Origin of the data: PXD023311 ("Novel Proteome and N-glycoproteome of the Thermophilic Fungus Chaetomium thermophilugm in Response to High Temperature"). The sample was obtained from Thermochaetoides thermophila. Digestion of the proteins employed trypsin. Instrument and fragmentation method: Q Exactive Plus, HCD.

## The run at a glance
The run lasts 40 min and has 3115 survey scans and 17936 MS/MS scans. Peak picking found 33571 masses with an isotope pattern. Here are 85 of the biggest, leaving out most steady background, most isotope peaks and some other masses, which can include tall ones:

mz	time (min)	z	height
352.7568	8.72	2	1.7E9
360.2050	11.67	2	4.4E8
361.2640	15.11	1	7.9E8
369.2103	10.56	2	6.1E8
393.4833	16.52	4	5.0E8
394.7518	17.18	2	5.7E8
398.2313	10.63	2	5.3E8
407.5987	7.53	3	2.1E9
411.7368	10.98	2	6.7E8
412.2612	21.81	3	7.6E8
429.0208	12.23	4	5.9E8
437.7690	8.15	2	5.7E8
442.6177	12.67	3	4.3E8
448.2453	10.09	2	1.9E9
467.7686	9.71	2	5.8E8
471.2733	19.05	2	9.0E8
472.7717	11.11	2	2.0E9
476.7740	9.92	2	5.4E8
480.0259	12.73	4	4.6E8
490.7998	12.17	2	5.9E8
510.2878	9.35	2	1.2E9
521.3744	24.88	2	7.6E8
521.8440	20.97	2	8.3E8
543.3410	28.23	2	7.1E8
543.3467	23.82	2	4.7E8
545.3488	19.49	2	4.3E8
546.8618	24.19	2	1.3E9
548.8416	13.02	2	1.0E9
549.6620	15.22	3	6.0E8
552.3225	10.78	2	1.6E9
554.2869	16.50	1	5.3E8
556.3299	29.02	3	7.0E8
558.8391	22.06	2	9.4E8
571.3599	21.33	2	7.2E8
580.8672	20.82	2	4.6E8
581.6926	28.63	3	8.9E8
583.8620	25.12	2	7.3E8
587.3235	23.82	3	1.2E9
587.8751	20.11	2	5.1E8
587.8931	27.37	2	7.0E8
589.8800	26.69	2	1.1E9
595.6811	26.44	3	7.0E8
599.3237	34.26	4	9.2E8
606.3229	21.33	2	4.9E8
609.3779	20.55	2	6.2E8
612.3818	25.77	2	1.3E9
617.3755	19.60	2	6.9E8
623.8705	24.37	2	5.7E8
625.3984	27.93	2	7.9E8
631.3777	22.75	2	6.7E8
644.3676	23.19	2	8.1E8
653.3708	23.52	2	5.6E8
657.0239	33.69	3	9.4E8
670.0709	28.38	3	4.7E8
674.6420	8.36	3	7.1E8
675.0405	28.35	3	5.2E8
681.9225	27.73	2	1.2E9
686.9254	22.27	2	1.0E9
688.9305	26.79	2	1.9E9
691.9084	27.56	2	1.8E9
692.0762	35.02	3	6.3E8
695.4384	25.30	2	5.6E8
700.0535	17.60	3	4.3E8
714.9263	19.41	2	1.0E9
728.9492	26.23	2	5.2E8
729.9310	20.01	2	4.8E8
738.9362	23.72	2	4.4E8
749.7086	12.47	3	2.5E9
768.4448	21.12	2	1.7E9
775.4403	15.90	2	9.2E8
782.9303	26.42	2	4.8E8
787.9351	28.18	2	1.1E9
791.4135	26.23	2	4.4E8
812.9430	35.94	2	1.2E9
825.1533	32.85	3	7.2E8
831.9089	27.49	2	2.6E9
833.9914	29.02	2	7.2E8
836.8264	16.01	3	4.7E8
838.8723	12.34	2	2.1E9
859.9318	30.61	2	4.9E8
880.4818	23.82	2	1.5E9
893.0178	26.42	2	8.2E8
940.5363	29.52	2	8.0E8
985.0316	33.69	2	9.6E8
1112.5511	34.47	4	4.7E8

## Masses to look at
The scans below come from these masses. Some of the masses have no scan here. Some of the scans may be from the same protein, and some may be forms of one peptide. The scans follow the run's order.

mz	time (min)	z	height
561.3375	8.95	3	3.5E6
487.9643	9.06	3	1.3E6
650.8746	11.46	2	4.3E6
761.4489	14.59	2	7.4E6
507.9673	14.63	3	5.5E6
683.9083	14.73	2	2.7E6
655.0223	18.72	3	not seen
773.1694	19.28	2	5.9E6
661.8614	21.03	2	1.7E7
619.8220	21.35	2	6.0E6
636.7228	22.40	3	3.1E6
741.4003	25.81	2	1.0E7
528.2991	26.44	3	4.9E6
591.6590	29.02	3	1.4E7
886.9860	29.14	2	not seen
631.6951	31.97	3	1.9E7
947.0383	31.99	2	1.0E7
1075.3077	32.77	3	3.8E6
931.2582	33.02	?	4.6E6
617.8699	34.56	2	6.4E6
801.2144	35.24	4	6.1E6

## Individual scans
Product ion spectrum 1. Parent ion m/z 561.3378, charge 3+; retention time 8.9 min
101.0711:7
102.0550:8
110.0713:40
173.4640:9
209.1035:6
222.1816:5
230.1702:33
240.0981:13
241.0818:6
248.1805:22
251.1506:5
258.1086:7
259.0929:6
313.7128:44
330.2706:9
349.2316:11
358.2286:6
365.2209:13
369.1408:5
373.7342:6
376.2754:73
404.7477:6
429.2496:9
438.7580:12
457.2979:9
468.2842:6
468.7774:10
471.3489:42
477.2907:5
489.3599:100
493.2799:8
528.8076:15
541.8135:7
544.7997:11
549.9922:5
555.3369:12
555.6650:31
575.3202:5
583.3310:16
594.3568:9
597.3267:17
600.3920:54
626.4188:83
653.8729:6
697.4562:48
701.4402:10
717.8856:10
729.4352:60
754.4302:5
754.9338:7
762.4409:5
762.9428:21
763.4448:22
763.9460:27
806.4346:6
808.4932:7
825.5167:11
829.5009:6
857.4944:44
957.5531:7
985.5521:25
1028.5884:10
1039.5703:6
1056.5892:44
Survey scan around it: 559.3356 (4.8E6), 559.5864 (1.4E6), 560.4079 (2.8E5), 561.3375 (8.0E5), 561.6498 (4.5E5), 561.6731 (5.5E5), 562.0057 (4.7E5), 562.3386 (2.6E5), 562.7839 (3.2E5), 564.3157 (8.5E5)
Peak assignments: {"101.0711": "imm. Q", "102.0550": "imm. E", "110.0713": "imm. H", "209.1035": "internal AH", "230.1702": "tag ion", "240.0981": "internal EQ-H2O", "241.0818": "internal EE-H2O", "251.1506": "internal HL", "258.1086": "internal EQ", "259.0929": "internal EE", "313.7128": "y3++", "330.2706": "a1", "349.2316": "y4++", "365.2209": "b4++", "376.2754": "y1", "404.7477": "y5-NH3++", "429.2496": "b5++", "468.7774": "y6-NH3++", "471.3489": "b2", "477.2907": "y6++", "489.3599": "y2", "493.2799": "b6++", "541.8135": "y7++", "555.3369": "parent-H2O+++", "555.6650": "parent-NH3+++", "597.3267": "b8++", "600.3920": "b3", "626.4188": "y3", "653.8729": "b9++", "697.4562": "y4", "701.4402": "a4", "729.4352": "b4", "808.4932": "y5-NH3", "825.5167": "y5", "829.5009": "a5", "857.4944": "b5", "957.5531": "a6", "985.5521": "b6", "1028.5884": "a7", "1039.5703": "b7-NH3", "1056.5892": "b7"}
Top candidate: K(+229.16)LEEQQAHLK(+229.16)
Probability correct: 0.90
Other candidates: (+229.16)-KLEEQQAHLK(+229.16) [0.05]

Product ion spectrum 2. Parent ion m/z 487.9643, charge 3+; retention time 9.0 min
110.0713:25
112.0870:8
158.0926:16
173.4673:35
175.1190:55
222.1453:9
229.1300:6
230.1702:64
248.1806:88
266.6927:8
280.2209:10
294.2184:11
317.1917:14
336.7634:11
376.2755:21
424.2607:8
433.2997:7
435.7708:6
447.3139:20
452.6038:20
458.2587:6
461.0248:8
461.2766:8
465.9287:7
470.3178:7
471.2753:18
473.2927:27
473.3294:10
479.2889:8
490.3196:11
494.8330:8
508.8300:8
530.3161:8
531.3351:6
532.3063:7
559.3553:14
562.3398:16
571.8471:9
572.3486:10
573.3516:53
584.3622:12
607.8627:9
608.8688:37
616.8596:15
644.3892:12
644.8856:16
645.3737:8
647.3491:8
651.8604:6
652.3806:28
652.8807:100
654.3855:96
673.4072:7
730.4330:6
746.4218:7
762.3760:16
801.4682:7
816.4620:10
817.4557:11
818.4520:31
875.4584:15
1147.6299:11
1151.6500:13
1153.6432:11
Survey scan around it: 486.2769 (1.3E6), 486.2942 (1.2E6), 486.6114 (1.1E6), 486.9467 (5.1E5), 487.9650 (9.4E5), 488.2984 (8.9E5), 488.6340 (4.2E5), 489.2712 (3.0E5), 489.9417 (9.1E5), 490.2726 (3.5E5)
Peak assignments: {"112.0870": "imm. R-NH3", "158.0926": "y1-NH3", "175.1190": "y1", "229.1300": "y2-NH3", "230.1702": "tag ion", "294.2184": "b1++", "317.1917": "y3", "508.8300": "b6++", "573.3516": "b7++", "608.8688": "b8++", "644.3892": "b9++", "644.8856": "b9++ M+1", "762.3760": "y8", "875.4584": "y9"}
Top candidate: (+229.16)-K(+229.16)IGASTEAAR
Probability correct: 0.85

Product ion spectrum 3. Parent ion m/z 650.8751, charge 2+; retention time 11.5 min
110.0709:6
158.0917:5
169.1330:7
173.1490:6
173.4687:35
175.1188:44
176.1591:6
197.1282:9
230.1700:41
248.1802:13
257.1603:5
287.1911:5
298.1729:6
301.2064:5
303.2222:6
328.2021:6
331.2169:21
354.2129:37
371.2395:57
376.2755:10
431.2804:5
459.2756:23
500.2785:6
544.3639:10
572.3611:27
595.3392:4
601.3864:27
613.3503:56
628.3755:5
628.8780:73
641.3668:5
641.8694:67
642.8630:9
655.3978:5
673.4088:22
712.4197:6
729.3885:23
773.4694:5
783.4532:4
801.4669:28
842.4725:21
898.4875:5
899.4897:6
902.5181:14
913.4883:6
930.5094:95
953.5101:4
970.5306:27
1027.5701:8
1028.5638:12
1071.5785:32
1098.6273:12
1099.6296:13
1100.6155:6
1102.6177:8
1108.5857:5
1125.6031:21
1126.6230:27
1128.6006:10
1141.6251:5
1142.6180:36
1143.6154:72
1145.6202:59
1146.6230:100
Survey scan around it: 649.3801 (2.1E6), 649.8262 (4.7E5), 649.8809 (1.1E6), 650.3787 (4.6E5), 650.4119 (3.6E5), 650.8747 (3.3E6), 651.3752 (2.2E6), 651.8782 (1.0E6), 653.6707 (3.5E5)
Peak assignments: {"158.0917": "y1-NH3", "169.1330": "internal PV-CO", "175.1188": "y1", "197.1282": "internal PV", "230.1700": "tag ion", "257.1603": "y2-NH3", "303.2222": "a1", "331.2169": "b1", "354.2129": "y3-NH3", "371.2395": "y3", "431.2804": "a2", "459.2756": "b2", "500.2785": "y4", "544.3639": "a3", "572.3611": "b3", "641.8694": "parent-H2O++", "655.3978": "b4-H2O", "673.4088": "b4", "729.3885": "y6", "773.4694": "a5", "783.4532": "b5-H2O", "801.4669": "b5", "842.4725": "y7", "902.5181": "a6", "913.4883": "b6-NH3", "930.5094": "b6", "953.5101": "y8-NH3", "970.5306": "y8", "1027.5701": "b7", "1098.6273": "a8", "1099.6296": "a8 M+1", "1126.6230": "b8"}
Top candidate: (+229.16)-TQITQEPVR
Probability correct: 0.99

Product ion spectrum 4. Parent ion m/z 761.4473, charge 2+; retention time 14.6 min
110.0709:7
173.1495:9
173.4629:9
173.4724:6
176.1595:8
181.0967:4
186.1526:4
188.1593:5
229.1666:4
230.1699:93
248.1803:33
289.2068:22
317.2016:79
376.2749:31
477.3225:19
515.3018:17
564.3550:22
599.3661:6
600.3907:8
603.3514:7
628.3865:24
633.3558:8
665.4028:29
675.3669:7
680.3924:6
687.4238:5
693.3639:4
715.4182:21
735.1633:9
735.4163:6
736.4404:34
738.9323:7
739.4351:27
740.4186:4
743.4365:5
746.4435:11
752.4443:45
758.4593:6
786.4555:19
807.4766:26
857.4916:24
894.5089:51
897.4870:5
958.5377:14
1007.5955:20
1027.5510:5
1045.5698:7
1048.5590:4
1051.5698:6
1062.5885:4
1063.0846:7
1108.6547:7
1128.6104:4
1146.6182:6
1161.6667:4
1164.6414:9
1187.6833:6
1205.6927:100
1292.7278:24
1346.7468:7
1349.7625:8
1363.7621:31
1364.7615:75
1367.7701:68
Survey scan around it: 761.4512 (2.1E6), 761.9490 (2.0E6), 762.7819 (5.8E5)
Peak assignments: {"230.1699": "tag ion", "289.2068": "a1", "317.2016": "b1", "376.2749": "y1", "477.3225": "y2", "515.3018": "b3", "564.3550": "y3", "600.3907": "a4", "603.3514": "y10++", "628.3865": "b4", "665.4028": "y4", "687.4238": "a5", "715.4182": "b5", "736.4404": "y5", "752.4443": "parent-H2O++", "758.4593": "a6", "786.4555": "b6", "807.4766": "y6", "857.4916": "b7", "894.5089": "y7", "958.5377": "b8", "1007.5955": "y8", "1045.5698": "b9", "1128.6104": "b10-H2O", "1146.6182": "b10", "1187.6833": "y10-H2O", "1205.6927": "y10"}
Top candidate: (+229.16)-SPTLSAATSTK(+229.16)
Probability correct: 0.99

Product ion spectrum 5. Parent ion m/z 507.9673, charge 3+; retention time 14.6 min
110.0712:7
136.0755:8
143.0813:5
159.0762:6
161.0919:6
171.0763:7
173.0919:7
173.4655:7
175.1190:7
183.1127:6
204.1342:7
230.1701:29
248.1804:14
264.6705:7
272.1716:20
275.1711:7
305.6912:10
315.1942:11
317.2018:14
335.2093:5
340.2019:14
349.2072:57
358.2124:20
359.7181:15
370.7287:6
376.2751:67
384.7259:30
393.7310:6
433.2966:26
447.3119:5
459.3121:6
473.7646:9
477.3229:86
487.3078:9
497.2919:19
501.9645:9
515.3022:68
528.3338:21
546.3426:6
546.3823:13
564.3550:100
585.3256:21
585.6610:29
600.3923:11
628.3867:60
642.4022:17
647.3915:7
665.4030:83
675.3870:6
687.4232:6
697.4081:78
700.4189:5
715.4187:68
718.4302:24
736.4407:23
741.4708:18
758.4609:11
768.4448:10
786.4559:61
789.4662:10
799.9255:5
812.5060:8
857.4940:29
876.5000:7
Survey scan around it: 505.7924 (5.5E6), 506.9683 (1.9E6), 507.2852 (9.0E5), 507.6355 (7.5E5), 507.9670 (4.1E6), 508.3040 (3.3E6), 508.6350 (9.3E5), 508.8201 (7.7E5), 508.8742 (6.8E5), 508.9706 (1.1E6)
The same neutral mass as scan 4, at another charge and at about the same time. The peaks in common include that scan's b5, b6, b7, y1, y2, y3, y4 and y5.
Peak assignments: {"143.0813": "internal AA", "159.0762": "internal SA", "173.0919": "internal AT", "230.1701": "tag ion", "317.2018": "b1", "359.7181": "y5-H2O++", "376.2751": "y1", "459.3121": "y2-H2O", "477.3229": "y2", "487.3078": "a3", "497.2919": "b3-H2O", "501.9645": "parent-H2O+++", "515.3022": "b3", "546.3426": "y3-H2O", "564.3550": "y3", "600.3923": "a4", "628.3867": "b4", "647.3915": "y4-H2O", "665.4030": "y4", "687.4232": "a5", "697.4081": "b5-H2O", "715.4187": "b5", "718.4302": "y5-H2O", "736.4407": "y5", "758.4609": "a6", "768.4448": "b6-H2O", "786.4559": "b6", "789.4662": "y6-H2O", "857.4940": "b7", "876.5000": "y7-H2O"}
Top candidate: (+229.16)-SPTLSAATSTK(+229.16)
Probability correct: 0.99

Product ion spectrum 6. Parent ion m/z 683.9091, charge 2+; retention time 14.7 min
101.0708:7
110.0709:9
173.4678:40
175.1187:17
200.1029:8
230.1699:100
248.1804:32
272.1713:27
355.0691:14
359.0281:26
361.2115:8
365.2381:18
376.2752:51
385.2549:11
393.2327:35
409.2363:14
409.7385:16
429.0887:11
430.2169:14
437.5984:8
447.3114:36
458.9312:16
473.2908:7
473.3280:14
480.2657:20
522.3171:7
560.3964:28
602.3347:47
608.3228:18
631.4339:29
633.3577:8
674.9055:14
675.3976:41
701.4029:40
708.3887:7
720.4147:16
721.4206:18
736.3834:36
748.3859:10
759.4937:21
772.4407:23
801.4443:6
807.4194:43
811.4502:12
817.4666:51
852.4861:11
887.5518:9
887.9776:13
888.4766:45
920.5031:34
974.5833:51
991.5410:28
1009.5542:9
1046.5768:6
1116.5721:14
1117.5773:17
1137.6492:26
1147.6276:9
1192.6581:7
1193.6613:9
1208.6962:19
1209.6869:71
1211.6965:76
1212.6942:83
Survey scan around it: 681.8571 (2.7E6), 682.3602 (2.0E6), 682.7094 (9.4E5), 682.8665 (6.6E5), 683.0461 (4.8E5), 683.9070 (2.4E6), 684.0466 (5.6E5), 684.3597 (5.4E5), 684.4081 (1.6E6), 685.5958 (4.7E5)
Peak assignments: {"101.0708": "imm. Q", "230.1699": "tag ion", "365.2381": "a1", "376.2752": "y1", "393.2327": "b1", "447.3114": "y2", "480.2657": "b2", "560.3964": "y3", "608.3228": "b3", "631.4339": "y4", "674.9055": "parent-H2O++", "675.3976": "parent-NH3++", "708.3887": "a4", "736.3834": "b4", "759.4937": "y5", "807.4194": "b5", "887.5518": "y6", "920.5031": "b6", "974.5833": "y7", "991.5410": "b7"}
Top candidate: (+229.16)-YSQQALAK(+229.16)
Probability correct: 0.99
Probably mixed in: (+229.16)-AATEVAQTDLPPTHPIR (3+), giving y1 175.1187, y3 385.2549, b3 473.2908, y4 522.3171, b4 602.3347, b5 701.4029, y6 720.4147, b6 772.4407, y7 817.4666, b9 1116.5721

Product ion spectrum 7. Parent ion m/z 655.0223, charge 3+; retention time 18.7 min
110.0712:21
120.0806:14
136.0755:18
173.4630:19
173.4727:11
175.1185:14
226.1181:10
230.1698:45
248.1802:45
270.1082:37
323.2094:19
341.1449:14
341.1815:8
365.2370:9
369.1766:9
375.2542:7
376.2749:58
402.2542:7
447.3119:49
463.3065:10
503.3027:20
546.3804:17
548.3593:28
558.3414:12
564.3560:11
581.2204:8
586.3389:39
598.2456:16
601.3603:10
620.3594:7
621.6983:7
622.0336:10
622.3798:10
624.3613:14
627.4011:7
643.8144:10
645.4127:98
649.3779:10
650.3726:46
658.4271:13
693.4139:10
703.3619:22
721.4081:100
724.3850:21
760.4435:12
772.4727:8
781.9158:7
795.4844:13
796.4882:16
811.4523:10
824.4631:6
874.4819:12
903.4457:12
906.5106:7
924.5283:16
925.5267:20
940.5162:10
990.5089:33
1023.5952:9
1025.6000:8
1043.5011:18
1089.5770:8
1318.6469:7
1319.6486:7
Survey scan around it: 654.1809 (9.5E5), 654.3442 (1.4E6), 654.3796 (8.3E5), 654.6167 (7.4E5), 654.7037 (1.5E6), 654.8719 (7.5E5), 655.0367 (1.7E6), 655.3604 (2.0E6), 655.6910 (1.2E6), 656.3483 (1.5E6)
Peak assignments: {"120.0806": "imm. F", "226.1181": "internal APG", "230.1698": "tag ion", "270.1082": "internal PGD", "323.2094": "y4++", "341.1449": "internal APGD", "369.1766": "internal PGDV", "376.2749": "y1", "402.2542": "b2", "447.3119": "y2", "503.3027": "b3", "548.3593": "y3", "598.2456": "internal PGDVND", "622.3798": "a4", "627.4011": "y4-H2O", "645.4127": "y4", "650.3726": "b4", "693.4139": "a5", "721.4081": "b5", "760.4435": "y5", "874.4819": "y6", "990.5089": "b8", "1089.5770": "b9", "1318.6469": "b11", "1319.6486": "b11 M+1"}
Top candidate: (+229.16)-TATFAPGDVNDPTAK(+229.16)
Probability correct: 0.99

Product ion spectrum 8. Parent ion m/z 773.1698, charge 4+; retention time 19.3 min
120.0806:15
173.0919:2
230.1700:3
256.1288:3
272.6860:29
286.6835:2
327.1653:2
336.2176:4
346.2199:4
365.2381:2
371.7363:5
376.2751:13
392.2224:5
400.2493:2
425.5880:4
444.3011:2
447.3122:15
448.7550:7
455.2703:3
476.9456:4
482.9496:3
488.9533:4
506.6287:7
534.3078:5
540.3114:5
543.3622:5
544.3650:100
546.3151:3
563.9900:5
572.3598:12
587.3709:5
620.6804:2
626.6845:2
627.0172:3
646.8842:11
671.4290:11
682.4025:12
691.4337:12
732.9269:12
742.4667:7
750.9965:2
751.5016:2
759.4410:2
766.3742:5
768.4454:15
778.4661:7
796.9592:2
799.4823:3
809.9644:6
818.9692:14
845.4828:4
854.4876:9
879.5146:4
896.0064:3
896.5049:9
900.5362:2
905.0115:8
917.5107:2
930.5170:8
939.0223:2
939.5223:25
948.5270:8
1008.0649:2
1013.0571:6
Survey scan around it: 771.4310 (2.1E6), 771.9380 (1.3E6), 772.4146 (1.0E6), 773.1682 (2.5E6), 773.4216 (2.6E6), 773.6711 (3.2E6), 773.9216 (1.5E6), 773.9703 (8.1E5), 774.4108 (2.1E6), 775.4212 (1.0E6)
Peak assignments: none
Top candidate: no reliable match

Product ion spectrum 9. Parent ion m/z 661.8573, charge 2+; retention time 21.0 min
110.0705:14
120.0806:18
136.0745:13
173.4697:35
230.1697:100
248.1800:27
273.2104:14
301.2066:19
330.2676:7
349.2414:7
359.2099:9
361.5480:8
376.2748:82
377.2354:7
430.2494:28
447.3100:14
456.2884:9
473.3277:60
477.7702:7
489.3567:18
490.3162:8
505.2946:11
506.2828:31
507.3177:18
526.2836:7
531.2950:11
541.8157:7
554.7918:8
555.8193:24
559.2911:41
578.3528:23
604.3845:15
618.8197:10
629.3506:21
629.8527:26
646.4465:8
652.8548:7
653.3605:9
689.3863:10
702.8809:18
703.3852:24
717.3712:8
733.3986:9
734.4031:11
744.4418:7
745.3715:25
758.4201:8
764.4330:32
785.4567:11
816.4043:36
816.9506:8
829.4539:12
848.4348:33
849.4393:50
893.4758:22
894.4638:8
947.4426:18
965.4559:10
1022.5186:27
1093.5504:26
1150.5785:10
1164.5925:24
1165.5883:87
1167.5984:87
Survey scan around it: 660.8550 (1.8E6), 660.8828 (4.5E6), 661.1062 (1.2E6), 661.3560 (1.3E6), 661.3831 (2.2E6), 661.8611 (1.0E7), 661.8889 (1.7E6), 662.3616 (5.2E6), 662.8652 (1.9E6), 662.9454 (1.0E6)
Peak assignments: {"230.1697": "tag ion", "273.2104": "a1", "301.2066": "b1", "376.2748": "y1", "430.2494": "b2", "507.3177": "y2", "531.2950": "a3", "559.2911": "b3", "578.3528": "y3", "652.8548": "parent-H2O++", "653.3605": "parent-H2O++ M+1", "717.3712": "a4", "745.3715": "b4", "764.4330": "y4", "816.4043": "b5", "893.4758": "y5", "947.4426": "b6", "1022.5186": "y6"}
Top candidate: (+229.16)-AEEWAMK(+229.16)
Probability correct: 0.90

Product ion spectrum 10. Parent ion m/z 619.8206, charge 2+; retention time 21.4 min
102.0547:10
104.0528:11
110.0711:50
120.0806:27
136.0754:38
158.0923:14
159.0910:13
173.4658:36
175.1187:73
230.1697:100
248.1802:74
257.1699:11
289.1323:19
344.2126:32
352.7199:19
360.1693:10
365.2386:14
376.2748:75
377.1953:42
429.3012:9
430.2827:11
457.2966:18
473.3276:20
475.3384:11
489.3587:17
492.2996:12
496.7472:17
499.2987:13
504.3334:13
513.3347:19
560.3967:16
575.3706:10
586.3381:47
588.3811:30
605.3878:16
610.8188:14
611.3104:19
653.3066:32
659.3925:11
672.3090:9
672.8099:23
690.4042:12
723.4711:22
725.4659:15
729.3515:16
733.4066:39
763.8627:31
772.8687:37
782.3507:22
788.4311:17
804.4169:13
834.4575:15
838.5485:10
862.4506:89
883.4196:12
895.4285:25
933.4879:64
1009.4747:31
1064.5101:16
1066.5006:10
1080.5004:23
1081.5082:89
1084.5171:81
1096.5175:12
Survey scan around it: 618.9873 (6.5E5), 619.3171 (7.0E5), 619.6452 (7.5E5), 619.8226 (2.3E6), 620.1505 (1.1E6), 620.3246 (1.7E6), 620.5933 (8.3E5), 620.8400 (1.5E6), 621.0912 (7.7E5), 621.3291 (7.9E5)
Peak assignments: {"102.0547": "imm. E", "104.0528": "imm. M", "120.0806": "imm. F", "158.0923": "y1-NH3", "175.1187": "y1", "230.1697": "tag ion", "289.1323": "y2-NH3", "344.2126": "b1", "360.1693": "y3-NH3", "377.1953": "y3", "429.3012": "a2", "457.2966": "b2", "586.3381": "b3", "610.8188": "parent-H2O++", "611.3104": "parent-NH3++", "653.3066": "y5", "733.4066": "b4", "782.3507": "y6", "834.4575": "a5", "862.4506": "b5", "895.4285": "y7", "933.4879": "b6"}
Top candidate: (+229.16)-NIEFEAMR
Probability correct: 0.99

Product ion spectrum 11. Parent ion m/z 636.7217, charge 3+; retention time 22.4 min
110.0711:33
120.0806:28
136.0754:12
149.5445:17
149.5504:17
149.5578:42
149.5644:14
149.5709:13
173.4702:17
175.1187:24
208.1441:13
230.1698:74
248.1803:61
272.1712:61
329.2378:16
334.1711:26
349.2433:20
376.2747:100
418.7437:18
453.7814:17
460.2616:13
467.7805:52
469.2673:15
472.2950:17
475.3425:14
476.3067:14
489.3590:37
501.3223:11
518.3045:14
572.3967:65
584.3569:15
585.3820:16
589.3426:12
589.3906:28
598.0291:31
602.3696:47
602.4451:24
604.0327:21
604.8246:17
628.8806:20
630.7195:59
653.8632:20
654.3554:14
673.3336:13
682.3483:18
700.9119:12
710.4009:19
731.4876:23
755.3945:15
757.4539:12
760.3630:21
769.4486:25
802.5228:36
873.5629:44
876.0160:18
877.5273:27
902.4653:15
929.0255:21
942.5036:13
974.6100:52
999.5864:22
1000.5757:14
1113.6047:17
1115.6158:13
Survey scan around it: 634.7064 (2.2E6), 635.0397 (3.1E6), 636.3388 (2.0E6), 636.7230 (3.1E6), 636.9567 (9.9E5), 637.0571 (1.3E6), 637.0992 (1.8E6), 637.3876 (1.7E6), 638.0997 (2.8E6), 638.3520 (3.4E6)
Peak assignments: {"230.1698": "tag ion", "376.2747": "y1", "489.3590": "y2", "602.4451": "y3", "630.7195": "parent-H2O+++", "731.4876": "y4", "802.5228": "y5", "873.5629": "y6"}
Top candidate: (+229.16)-AALGLPADPAAELLK(+229.16)
Probability correct: 0.90

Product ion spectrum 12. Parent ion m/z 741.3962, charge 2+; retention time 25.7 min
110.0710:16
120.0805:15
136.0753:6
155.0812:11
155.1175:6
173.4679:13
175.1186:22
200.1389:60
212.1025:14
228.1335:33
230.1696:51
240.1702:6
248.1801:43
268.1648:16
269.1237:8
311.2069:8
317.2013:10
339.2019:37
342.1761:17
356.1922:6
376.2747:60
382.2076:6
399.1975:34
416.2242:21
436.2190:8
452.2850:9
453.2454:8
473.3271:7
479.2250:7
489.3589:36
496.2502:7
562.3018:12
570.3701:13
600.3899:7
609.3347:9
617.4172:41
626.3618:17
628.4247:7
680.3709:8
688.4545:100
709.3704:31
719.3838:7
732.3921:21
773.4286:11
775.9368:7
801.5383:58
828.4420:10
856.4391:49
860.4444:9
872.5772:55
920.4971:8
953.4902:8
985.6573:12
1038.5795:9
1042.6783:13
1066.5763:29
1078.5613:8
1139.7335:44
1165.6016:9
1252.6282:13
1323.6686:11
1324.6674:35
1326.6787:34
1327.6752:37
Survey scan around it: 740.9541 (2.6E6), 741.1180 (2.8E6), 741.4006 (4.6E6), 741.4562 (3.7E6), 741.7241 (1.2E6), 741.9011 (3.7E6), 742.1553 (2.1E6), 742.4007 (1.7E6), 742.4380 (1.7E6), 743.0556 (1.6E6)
Peak assignments: {"120.0805": "imm. F", "175.1186": "y1", "230.1696": "tag ion", "268.1648": "internal IPG", "317.2013": "b1", "399.1975": "y4-NH3", "416.2242": "y4", "562.3018": "b4", "609.3347": "y6-NH3", "626.3618": "y6", "709.3704": "b5", "732.3921": "parent-H2O++", "773.4286": "y7", "828.4420": "a6", "856.4391": "b6", "920.4971": "y8", "953.4902": "b7", "1038.5795": "a8", "1066.5763": "b8", "1078.5613": "y10", "1165.6016": "y11"}
Top candidate: (+229.16)-SSGTFFPIPGSR
Probability correct: 0.90

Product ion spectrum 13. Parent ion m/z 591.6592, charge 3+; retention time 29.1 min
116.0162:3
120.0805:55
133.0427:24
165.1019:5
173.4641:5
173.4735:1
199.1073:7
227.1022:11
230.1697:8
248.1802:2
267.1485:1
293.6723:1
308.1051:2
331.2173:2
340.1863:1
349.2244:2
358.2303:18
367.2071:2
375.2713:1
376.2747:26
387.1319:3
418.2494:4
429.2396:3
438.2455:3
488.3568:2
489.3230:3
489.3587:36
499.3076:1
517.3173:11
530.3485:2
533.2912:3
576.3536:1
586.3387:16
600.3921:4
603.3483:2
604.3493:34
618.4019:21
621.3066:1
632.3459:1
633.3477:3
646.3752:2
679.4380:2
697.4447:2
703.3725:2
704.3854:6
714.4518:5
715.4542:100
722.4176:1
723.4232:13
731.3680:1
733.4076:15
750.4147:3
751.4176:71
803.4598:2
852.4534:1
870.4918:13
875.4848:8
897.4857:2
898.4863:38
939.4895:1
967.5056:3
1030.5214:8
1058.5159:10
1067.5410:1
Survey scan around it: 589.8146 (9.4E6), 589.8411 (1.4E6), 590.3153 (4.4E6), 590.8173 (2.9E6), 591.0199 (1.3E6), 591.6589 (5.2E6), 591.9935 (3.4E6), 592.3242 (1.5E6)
Peak assignments: {"120.0805": "imm. F", "133.0427": "imm. C(cam)", "199.1073": "internal PE-CO", "227.1022": "internal PE", "230.1697": "tag ion", "308.1051": "internal FC(+57.02)", "331.2173": "b1", "340.1863": "internal PEL", "349.2244": "y4-H2O++", "358.2303": "y4++", "376.2747": "y1", "387.1319": "internal C(+57.02)PE", "418.2494": "b2", "429.2396": "y5-H2O++", "438.2455": "y5++", "489.3230": "a3", "489.3587": "y2", "499.3076": "b3-H2O", "517.3173": "b3", "576.3536": "a4", "586.3387": "b4-H2O", "600.3921": "y3-H2O", "604.3493": "b4", "618.4019": "y3", "697.4447": "y4-H2O", "715.4542": "y4", "723.4232": "a5", "733.4076": "b5-H2O", "751.4176": "b5", "870.4918": "a6", "875.4848": "y5", "898.4863": "b6", "1030.5214": "a7", "1058.5159": "b7"}
Top candidate: (+229.16)-TSVSFFC(+57.02)PELK(+229.16)
Probability correct: 0.99

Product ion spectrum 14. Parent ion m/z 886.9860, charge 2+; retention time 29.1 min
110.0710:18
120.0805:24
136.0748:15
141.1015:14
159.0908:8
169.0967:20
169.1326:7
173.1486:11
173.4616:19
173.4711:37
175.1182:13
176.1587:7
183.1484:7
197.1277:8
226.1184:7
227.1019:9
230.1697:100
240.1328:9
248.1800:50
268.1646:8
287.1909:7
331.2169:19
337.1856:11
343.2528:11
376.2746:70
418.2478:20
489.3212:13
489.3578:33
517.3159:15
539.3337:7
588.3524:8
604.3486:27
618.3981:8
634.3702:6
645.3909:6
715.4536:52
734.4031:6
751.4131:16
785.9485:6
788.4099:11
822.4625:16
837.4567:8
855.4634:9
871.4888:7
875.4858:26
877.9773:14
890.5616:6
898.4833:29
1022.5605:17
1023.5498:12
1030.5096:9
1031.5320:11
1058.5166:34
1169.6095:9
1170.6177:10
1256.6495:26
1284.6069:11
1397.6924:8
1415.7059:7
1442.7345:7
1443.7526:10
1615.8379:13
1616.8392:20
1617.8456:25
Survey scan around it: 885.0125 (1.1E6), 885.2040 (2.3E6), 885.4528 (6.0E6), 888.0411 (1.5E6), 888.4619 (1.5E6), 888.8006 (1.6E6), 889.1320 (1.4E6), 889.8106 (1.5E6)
Same neutral mass as scan 13, in a different charge state and at about the same time. Recurring here: that scan's b5, b6, b7, y1, y2, y3, y4 and y5.
Peak assignments: {"120.0805": "imm. F", "227.1019": "internal PE", "230.1697": "tag ion", "331.2169": "b1", "376.2746": "y1", "418.2478": "b2", "489.3212": "a3", "489.3578": "y2", "517.3159": "b3", "604.3486": "b4", "618.3981": "y3", "715.4536": "y4", "751.4131": "b5", "875.4858": "y5", "877.9773": "parent-H2O++", "898.4833": "b6", "1058.5166": "b7", "1169.6095": "y7", "1170.6177": "y7 M+1", "1256.6495": "y8", "1284.6069": "b9", "1397.6924": "b10"}
Top candidate: (+229.16)-TSVSFFC(+57.02)PELK(+229.16)
Probability correct: 0.99

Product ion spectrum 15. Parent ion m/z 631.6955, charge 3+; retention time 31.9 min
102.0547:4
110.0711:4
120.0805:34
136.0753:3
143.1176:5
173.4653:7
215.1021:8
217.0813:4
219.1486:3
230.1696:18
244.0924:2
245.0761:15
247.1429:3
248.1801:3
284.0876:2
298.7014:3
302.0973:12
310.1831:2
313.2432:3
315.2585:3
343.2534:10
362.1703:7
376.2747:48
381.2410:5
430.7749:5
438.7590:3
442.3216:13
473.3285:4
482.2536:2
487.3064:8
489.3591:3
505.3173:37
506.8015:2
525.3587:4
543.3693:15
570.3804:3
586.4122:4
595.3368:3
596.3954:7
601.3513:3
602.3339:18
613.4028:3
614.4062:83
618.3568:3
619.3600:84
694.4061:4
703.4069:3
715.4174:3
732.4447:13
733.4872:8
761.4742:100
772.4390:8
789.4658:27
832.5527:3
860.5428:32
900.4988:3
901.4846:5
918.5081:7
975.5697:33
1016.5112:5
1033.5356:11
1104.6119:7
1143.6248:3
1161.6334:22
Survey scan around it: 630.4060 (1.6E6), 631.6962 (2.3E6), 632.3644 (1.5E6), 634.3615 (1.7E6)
Peak assignments: {"102.0547": "imm. E", "120.0805": "imm. F", "215.1021": "internal VD", "217.0813": "internal DE-CO", "219.1486": "internal FV-CO", "230.1696": "tag ion", "244.0924": "internal NE", "245.0761": "internal DE", "247.1429": "internal FV", "284.0876": "internal DEG-H2O", "302.0973": "internal DEG", "310.1831": "y3++", "315.2585": "a1", "343.2534": "b1", "362.1703": "internal FVD", "376.2747": "y1", "442.3216": "b2", "487.3064": "y2-H2O", "505.3173": "y2", "525.3587": "b3-H2O", "543.3693": "b3", "586.4122": "a4", "596.3954": "b4-H2O", "601.3513": "y3-H2O", "602.3339": "y3-NH3", "614.4062": "b4", "619.3600": "y3", "715.4174": "y4-NH3", "732.4447": "y4", "761.4742": "b5", "772.4390": "y5-NH3", "789.4658": "y5", "832.5527": "a6", "860.5428": "b6", "900.4988": "y6-H2O", "901.4846": "y6-NH3", "918.5081": "y6", "975.5697": "b7", "1016.5112": "y7-NH3", "1033.5356": "y7", "1104.6119": "b8", "1143.6248": "b9-H2O", "1161.6334": "b9"}
Top candidate: (+229.16)-IVTAFVDEGLNEK(+229.16)
Probability correct: 0.99

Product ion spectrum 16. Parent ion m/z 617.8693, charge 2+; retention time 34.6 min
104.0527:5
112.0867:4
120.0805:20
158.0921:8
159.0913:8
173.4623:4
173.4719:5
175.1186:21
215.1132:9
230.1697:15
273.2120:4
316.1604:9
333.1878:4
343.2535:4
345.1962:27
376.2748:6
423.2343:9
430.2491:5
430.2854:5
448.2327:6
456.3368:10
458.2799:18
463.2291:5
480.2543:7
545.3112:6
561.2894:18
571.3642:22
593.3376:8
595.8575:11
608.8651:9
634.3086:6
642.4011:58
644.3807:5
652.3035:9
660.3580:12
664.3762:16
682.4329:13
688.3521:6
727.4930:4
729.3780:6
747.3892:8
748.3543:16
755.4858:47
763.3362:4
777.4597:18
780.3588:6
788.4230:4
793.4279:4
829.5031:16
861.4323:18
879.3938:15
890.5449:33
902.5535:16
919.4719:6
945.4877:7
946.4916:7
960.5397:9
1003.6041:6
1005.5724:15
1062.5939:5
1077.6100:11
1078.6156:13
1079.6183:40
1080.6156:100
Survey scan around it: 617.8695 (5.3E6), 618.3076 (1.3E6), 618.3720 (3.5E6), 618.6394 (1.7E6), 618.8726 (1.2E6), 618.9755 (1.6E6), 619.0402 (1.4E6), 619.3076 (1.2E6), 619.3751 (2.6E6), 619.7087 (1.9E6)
Peak assignments: {"112.0867": "imm. R-NH3", "120.0805": "imm. F", "158.0921": "y1-NH3", "175.1186": "y1", "215.1132": "y2-NH3", "230.1697": "tag ion", "316.1604": "y3-NH3", "333.1878": "y3", "345.1962": "b1", "430.2854": "a2", "458.2799": "b2", "463.2291": "y4-NH3", "480.2543": "y4", "571.3642": "b3", "593.3376": "y5", "608.8651": "parent-H2O++", "642.4011": "b4", "664.3762": "y6", "727.4930": "a5", "755.4858": "b5", "777.4597": "y7", "890.5449": "y8", "902.5535": "b6", "1003.6041": "b7"}
Top candidate: (+229.16)-DLLAIFTGR
Probability correct: 0.99

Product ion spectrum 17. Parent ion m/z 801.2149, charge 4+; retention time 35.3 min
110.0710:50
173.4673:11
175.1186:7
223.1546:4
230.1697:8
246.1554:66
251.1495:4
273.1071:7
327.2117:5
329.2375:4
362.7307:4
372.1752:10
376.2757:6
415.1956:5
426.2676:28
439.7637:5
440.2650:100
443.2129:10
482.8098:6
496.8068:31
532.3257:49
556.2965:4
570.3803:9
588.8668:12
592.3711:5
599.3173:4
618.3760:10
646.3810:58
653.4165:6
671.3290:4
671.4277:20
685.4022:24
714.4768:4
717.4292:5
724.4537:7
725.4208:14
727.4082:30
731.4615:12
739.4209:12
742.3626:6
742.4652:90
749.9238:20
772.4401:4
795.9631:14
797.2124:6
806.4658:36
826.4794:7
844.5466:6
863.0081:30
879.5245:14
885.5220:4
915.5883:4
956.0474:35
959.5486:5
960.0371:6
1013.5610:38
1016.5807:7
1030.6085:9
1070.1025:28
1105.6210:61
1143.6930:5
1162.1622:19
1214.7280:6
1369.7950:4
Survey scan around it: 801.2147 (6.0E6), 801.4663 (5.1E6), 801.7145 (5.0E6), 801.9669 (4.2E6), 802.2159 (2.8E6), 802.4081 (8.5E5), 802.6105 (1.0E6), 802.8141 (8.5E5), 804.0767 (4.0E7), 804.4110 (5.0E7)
Peak assignments: {"110.0710": "imm. H", "175.1186": "y1", "223.1546": "internal HI-CO", "230.1697": "tag ion", "246.1554": "y2", "251.1495": "internal HI", "329.2375": "b1", "415.1956": "y4-NH3", "440.2650": "b6++", "496.8068": "b7++", "532.3257": "b8++", "570.3803": "b3", "588.8668": "b9++", "592.3711": "y9++", "646.3810": "b10++", "653.4165": "b4-H2O", "671.4277": "b4", "685.4022": "y11++", "724.4537": "b5-H2O", "727.4082": "y7", "739.4209": "b11++", "742.4652": "b5", "749.9238": "y12++", "795.9631": "b12++", "806.4658": "y13++", "826.4794": "y8", "863.0081": "y14++", "879.5245": "b6", "956.0474": "y15++", "1013.5610": "y16++", "1070.1025": "y17++", "1105.6210": "y18++", "1162.1622": "y19++", "1369.7950": "y11"}
Top candidate: (+229.16)-VLQTAHIALDWLIEGEK(+229.16)VPVVADAR
Probability correct: 0.99

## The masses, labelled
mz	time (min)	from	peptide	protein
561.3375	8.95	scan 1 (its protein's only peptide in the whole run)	K(+229.16)LEEQQAHLK(+229.16) (site uncertain)	ATPase inhibitor, mitochondrial (G0SBQ4) (rests on one peptide)
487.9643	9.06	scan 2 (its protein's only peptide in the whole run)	(+229.16)-K(+229.16)IGASTEAAR	DNA replication complex GINS protein PSF2 (G0S6T3) (rests on one peptide)
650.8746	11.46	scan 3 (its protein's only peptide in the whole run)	(+229.16)-TQITQEPVR	Uncharacterized protein (G0S9T5) (rests on one peptide)
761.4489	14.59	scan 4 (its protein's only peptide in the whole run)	(+229.16)-SPTLSAATSTK(+229.16)	Dolichyl-diphosphooligosaccharide--protein glycosyltransferase subunit 4 (G0RY69) (rests on one peptide)
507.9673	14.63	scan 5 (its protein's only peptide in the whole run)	(+229.16)-SPTLSAATSTK(+229.16)	Dolichyl-diphosphooligosaccharide--protein glycosyltransferase subunit 4 (G0RY69) (rests on one peptide)
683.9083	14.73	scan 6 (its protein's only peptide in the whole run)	(+229.16)-YSQQALAK(+229.16)	Autophagy-related protein 13 (G0SAH5) (rests on one peptide)
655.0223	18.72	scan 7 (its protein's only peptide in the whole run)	(+229.16)-TATFAPGDVNDPTAK(+229.16)	Uncharacterized protein (G0S7E1) (rests on one peptide)
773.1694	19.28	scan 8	not assigned	-
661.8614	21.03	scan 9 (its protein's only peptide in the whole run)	(+229.16)-AEEWAMK(+229.16)	Terpene cyclase/mutase family member (G0S783) (rests on one peptide)
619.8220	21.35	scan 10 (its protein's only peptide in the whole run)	(+229.16)-NIEFEAMR	MED8 (rests on one peptide)
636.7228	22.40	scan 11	(+229.16)-AALGLPADPAAELLK(+229.16)	PRT1
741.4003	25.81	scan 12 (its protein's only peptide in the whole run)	(+229.16)-SSGTFFPIPGSR	Uncharacterized protein (G0SEH9) (rests on one peptide)
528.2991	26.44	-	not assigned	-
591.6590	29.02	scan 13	(+229.16)-TSVSFFC(+57.02)PELK(+229.16)	PRT1
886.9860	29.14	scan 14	(+229.16)-TSVSFFC(+57.02)PELK(+229.16)	PRT1
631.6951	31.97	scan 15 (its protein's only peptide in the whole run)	(+229.16)-IVTAFVDEGLNEK(+229.16)	uracil phosphoribosyltransferase (G0S7F9) (rests on one peptide)
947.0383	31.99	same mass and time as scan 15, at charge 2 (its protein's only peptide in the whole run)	(+229.16)-IVTAFVDEGLNEK(+229.16)	uracil phosphoribosyltransferase (G0S7F9) (rests on one peptide)
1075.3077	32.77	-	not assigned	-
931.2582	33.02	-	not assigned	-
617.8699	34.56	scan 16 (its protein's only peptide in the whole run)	(+229.16)-DLLAIFTGR	NAD(P)-binding protein (G0S1T2) (rests on one peptide)
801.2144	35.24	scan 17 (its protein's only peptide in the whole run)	(+229.16)-VLQTAHIALDWLIEGEK(+229.16)VPVVADAR	Phosphoglycerate mutase-like protein (G0S2W2) (rests on one peptide)

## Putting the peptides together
- Scans 11, 13 and 14: 2 peptides of Eukaryotic translation initiation factor 3 subunit B (PRT1, G0RXS6, Chaetomium thermophilum). These scans cover residues 495-505 and 701-715 of its 746 residues.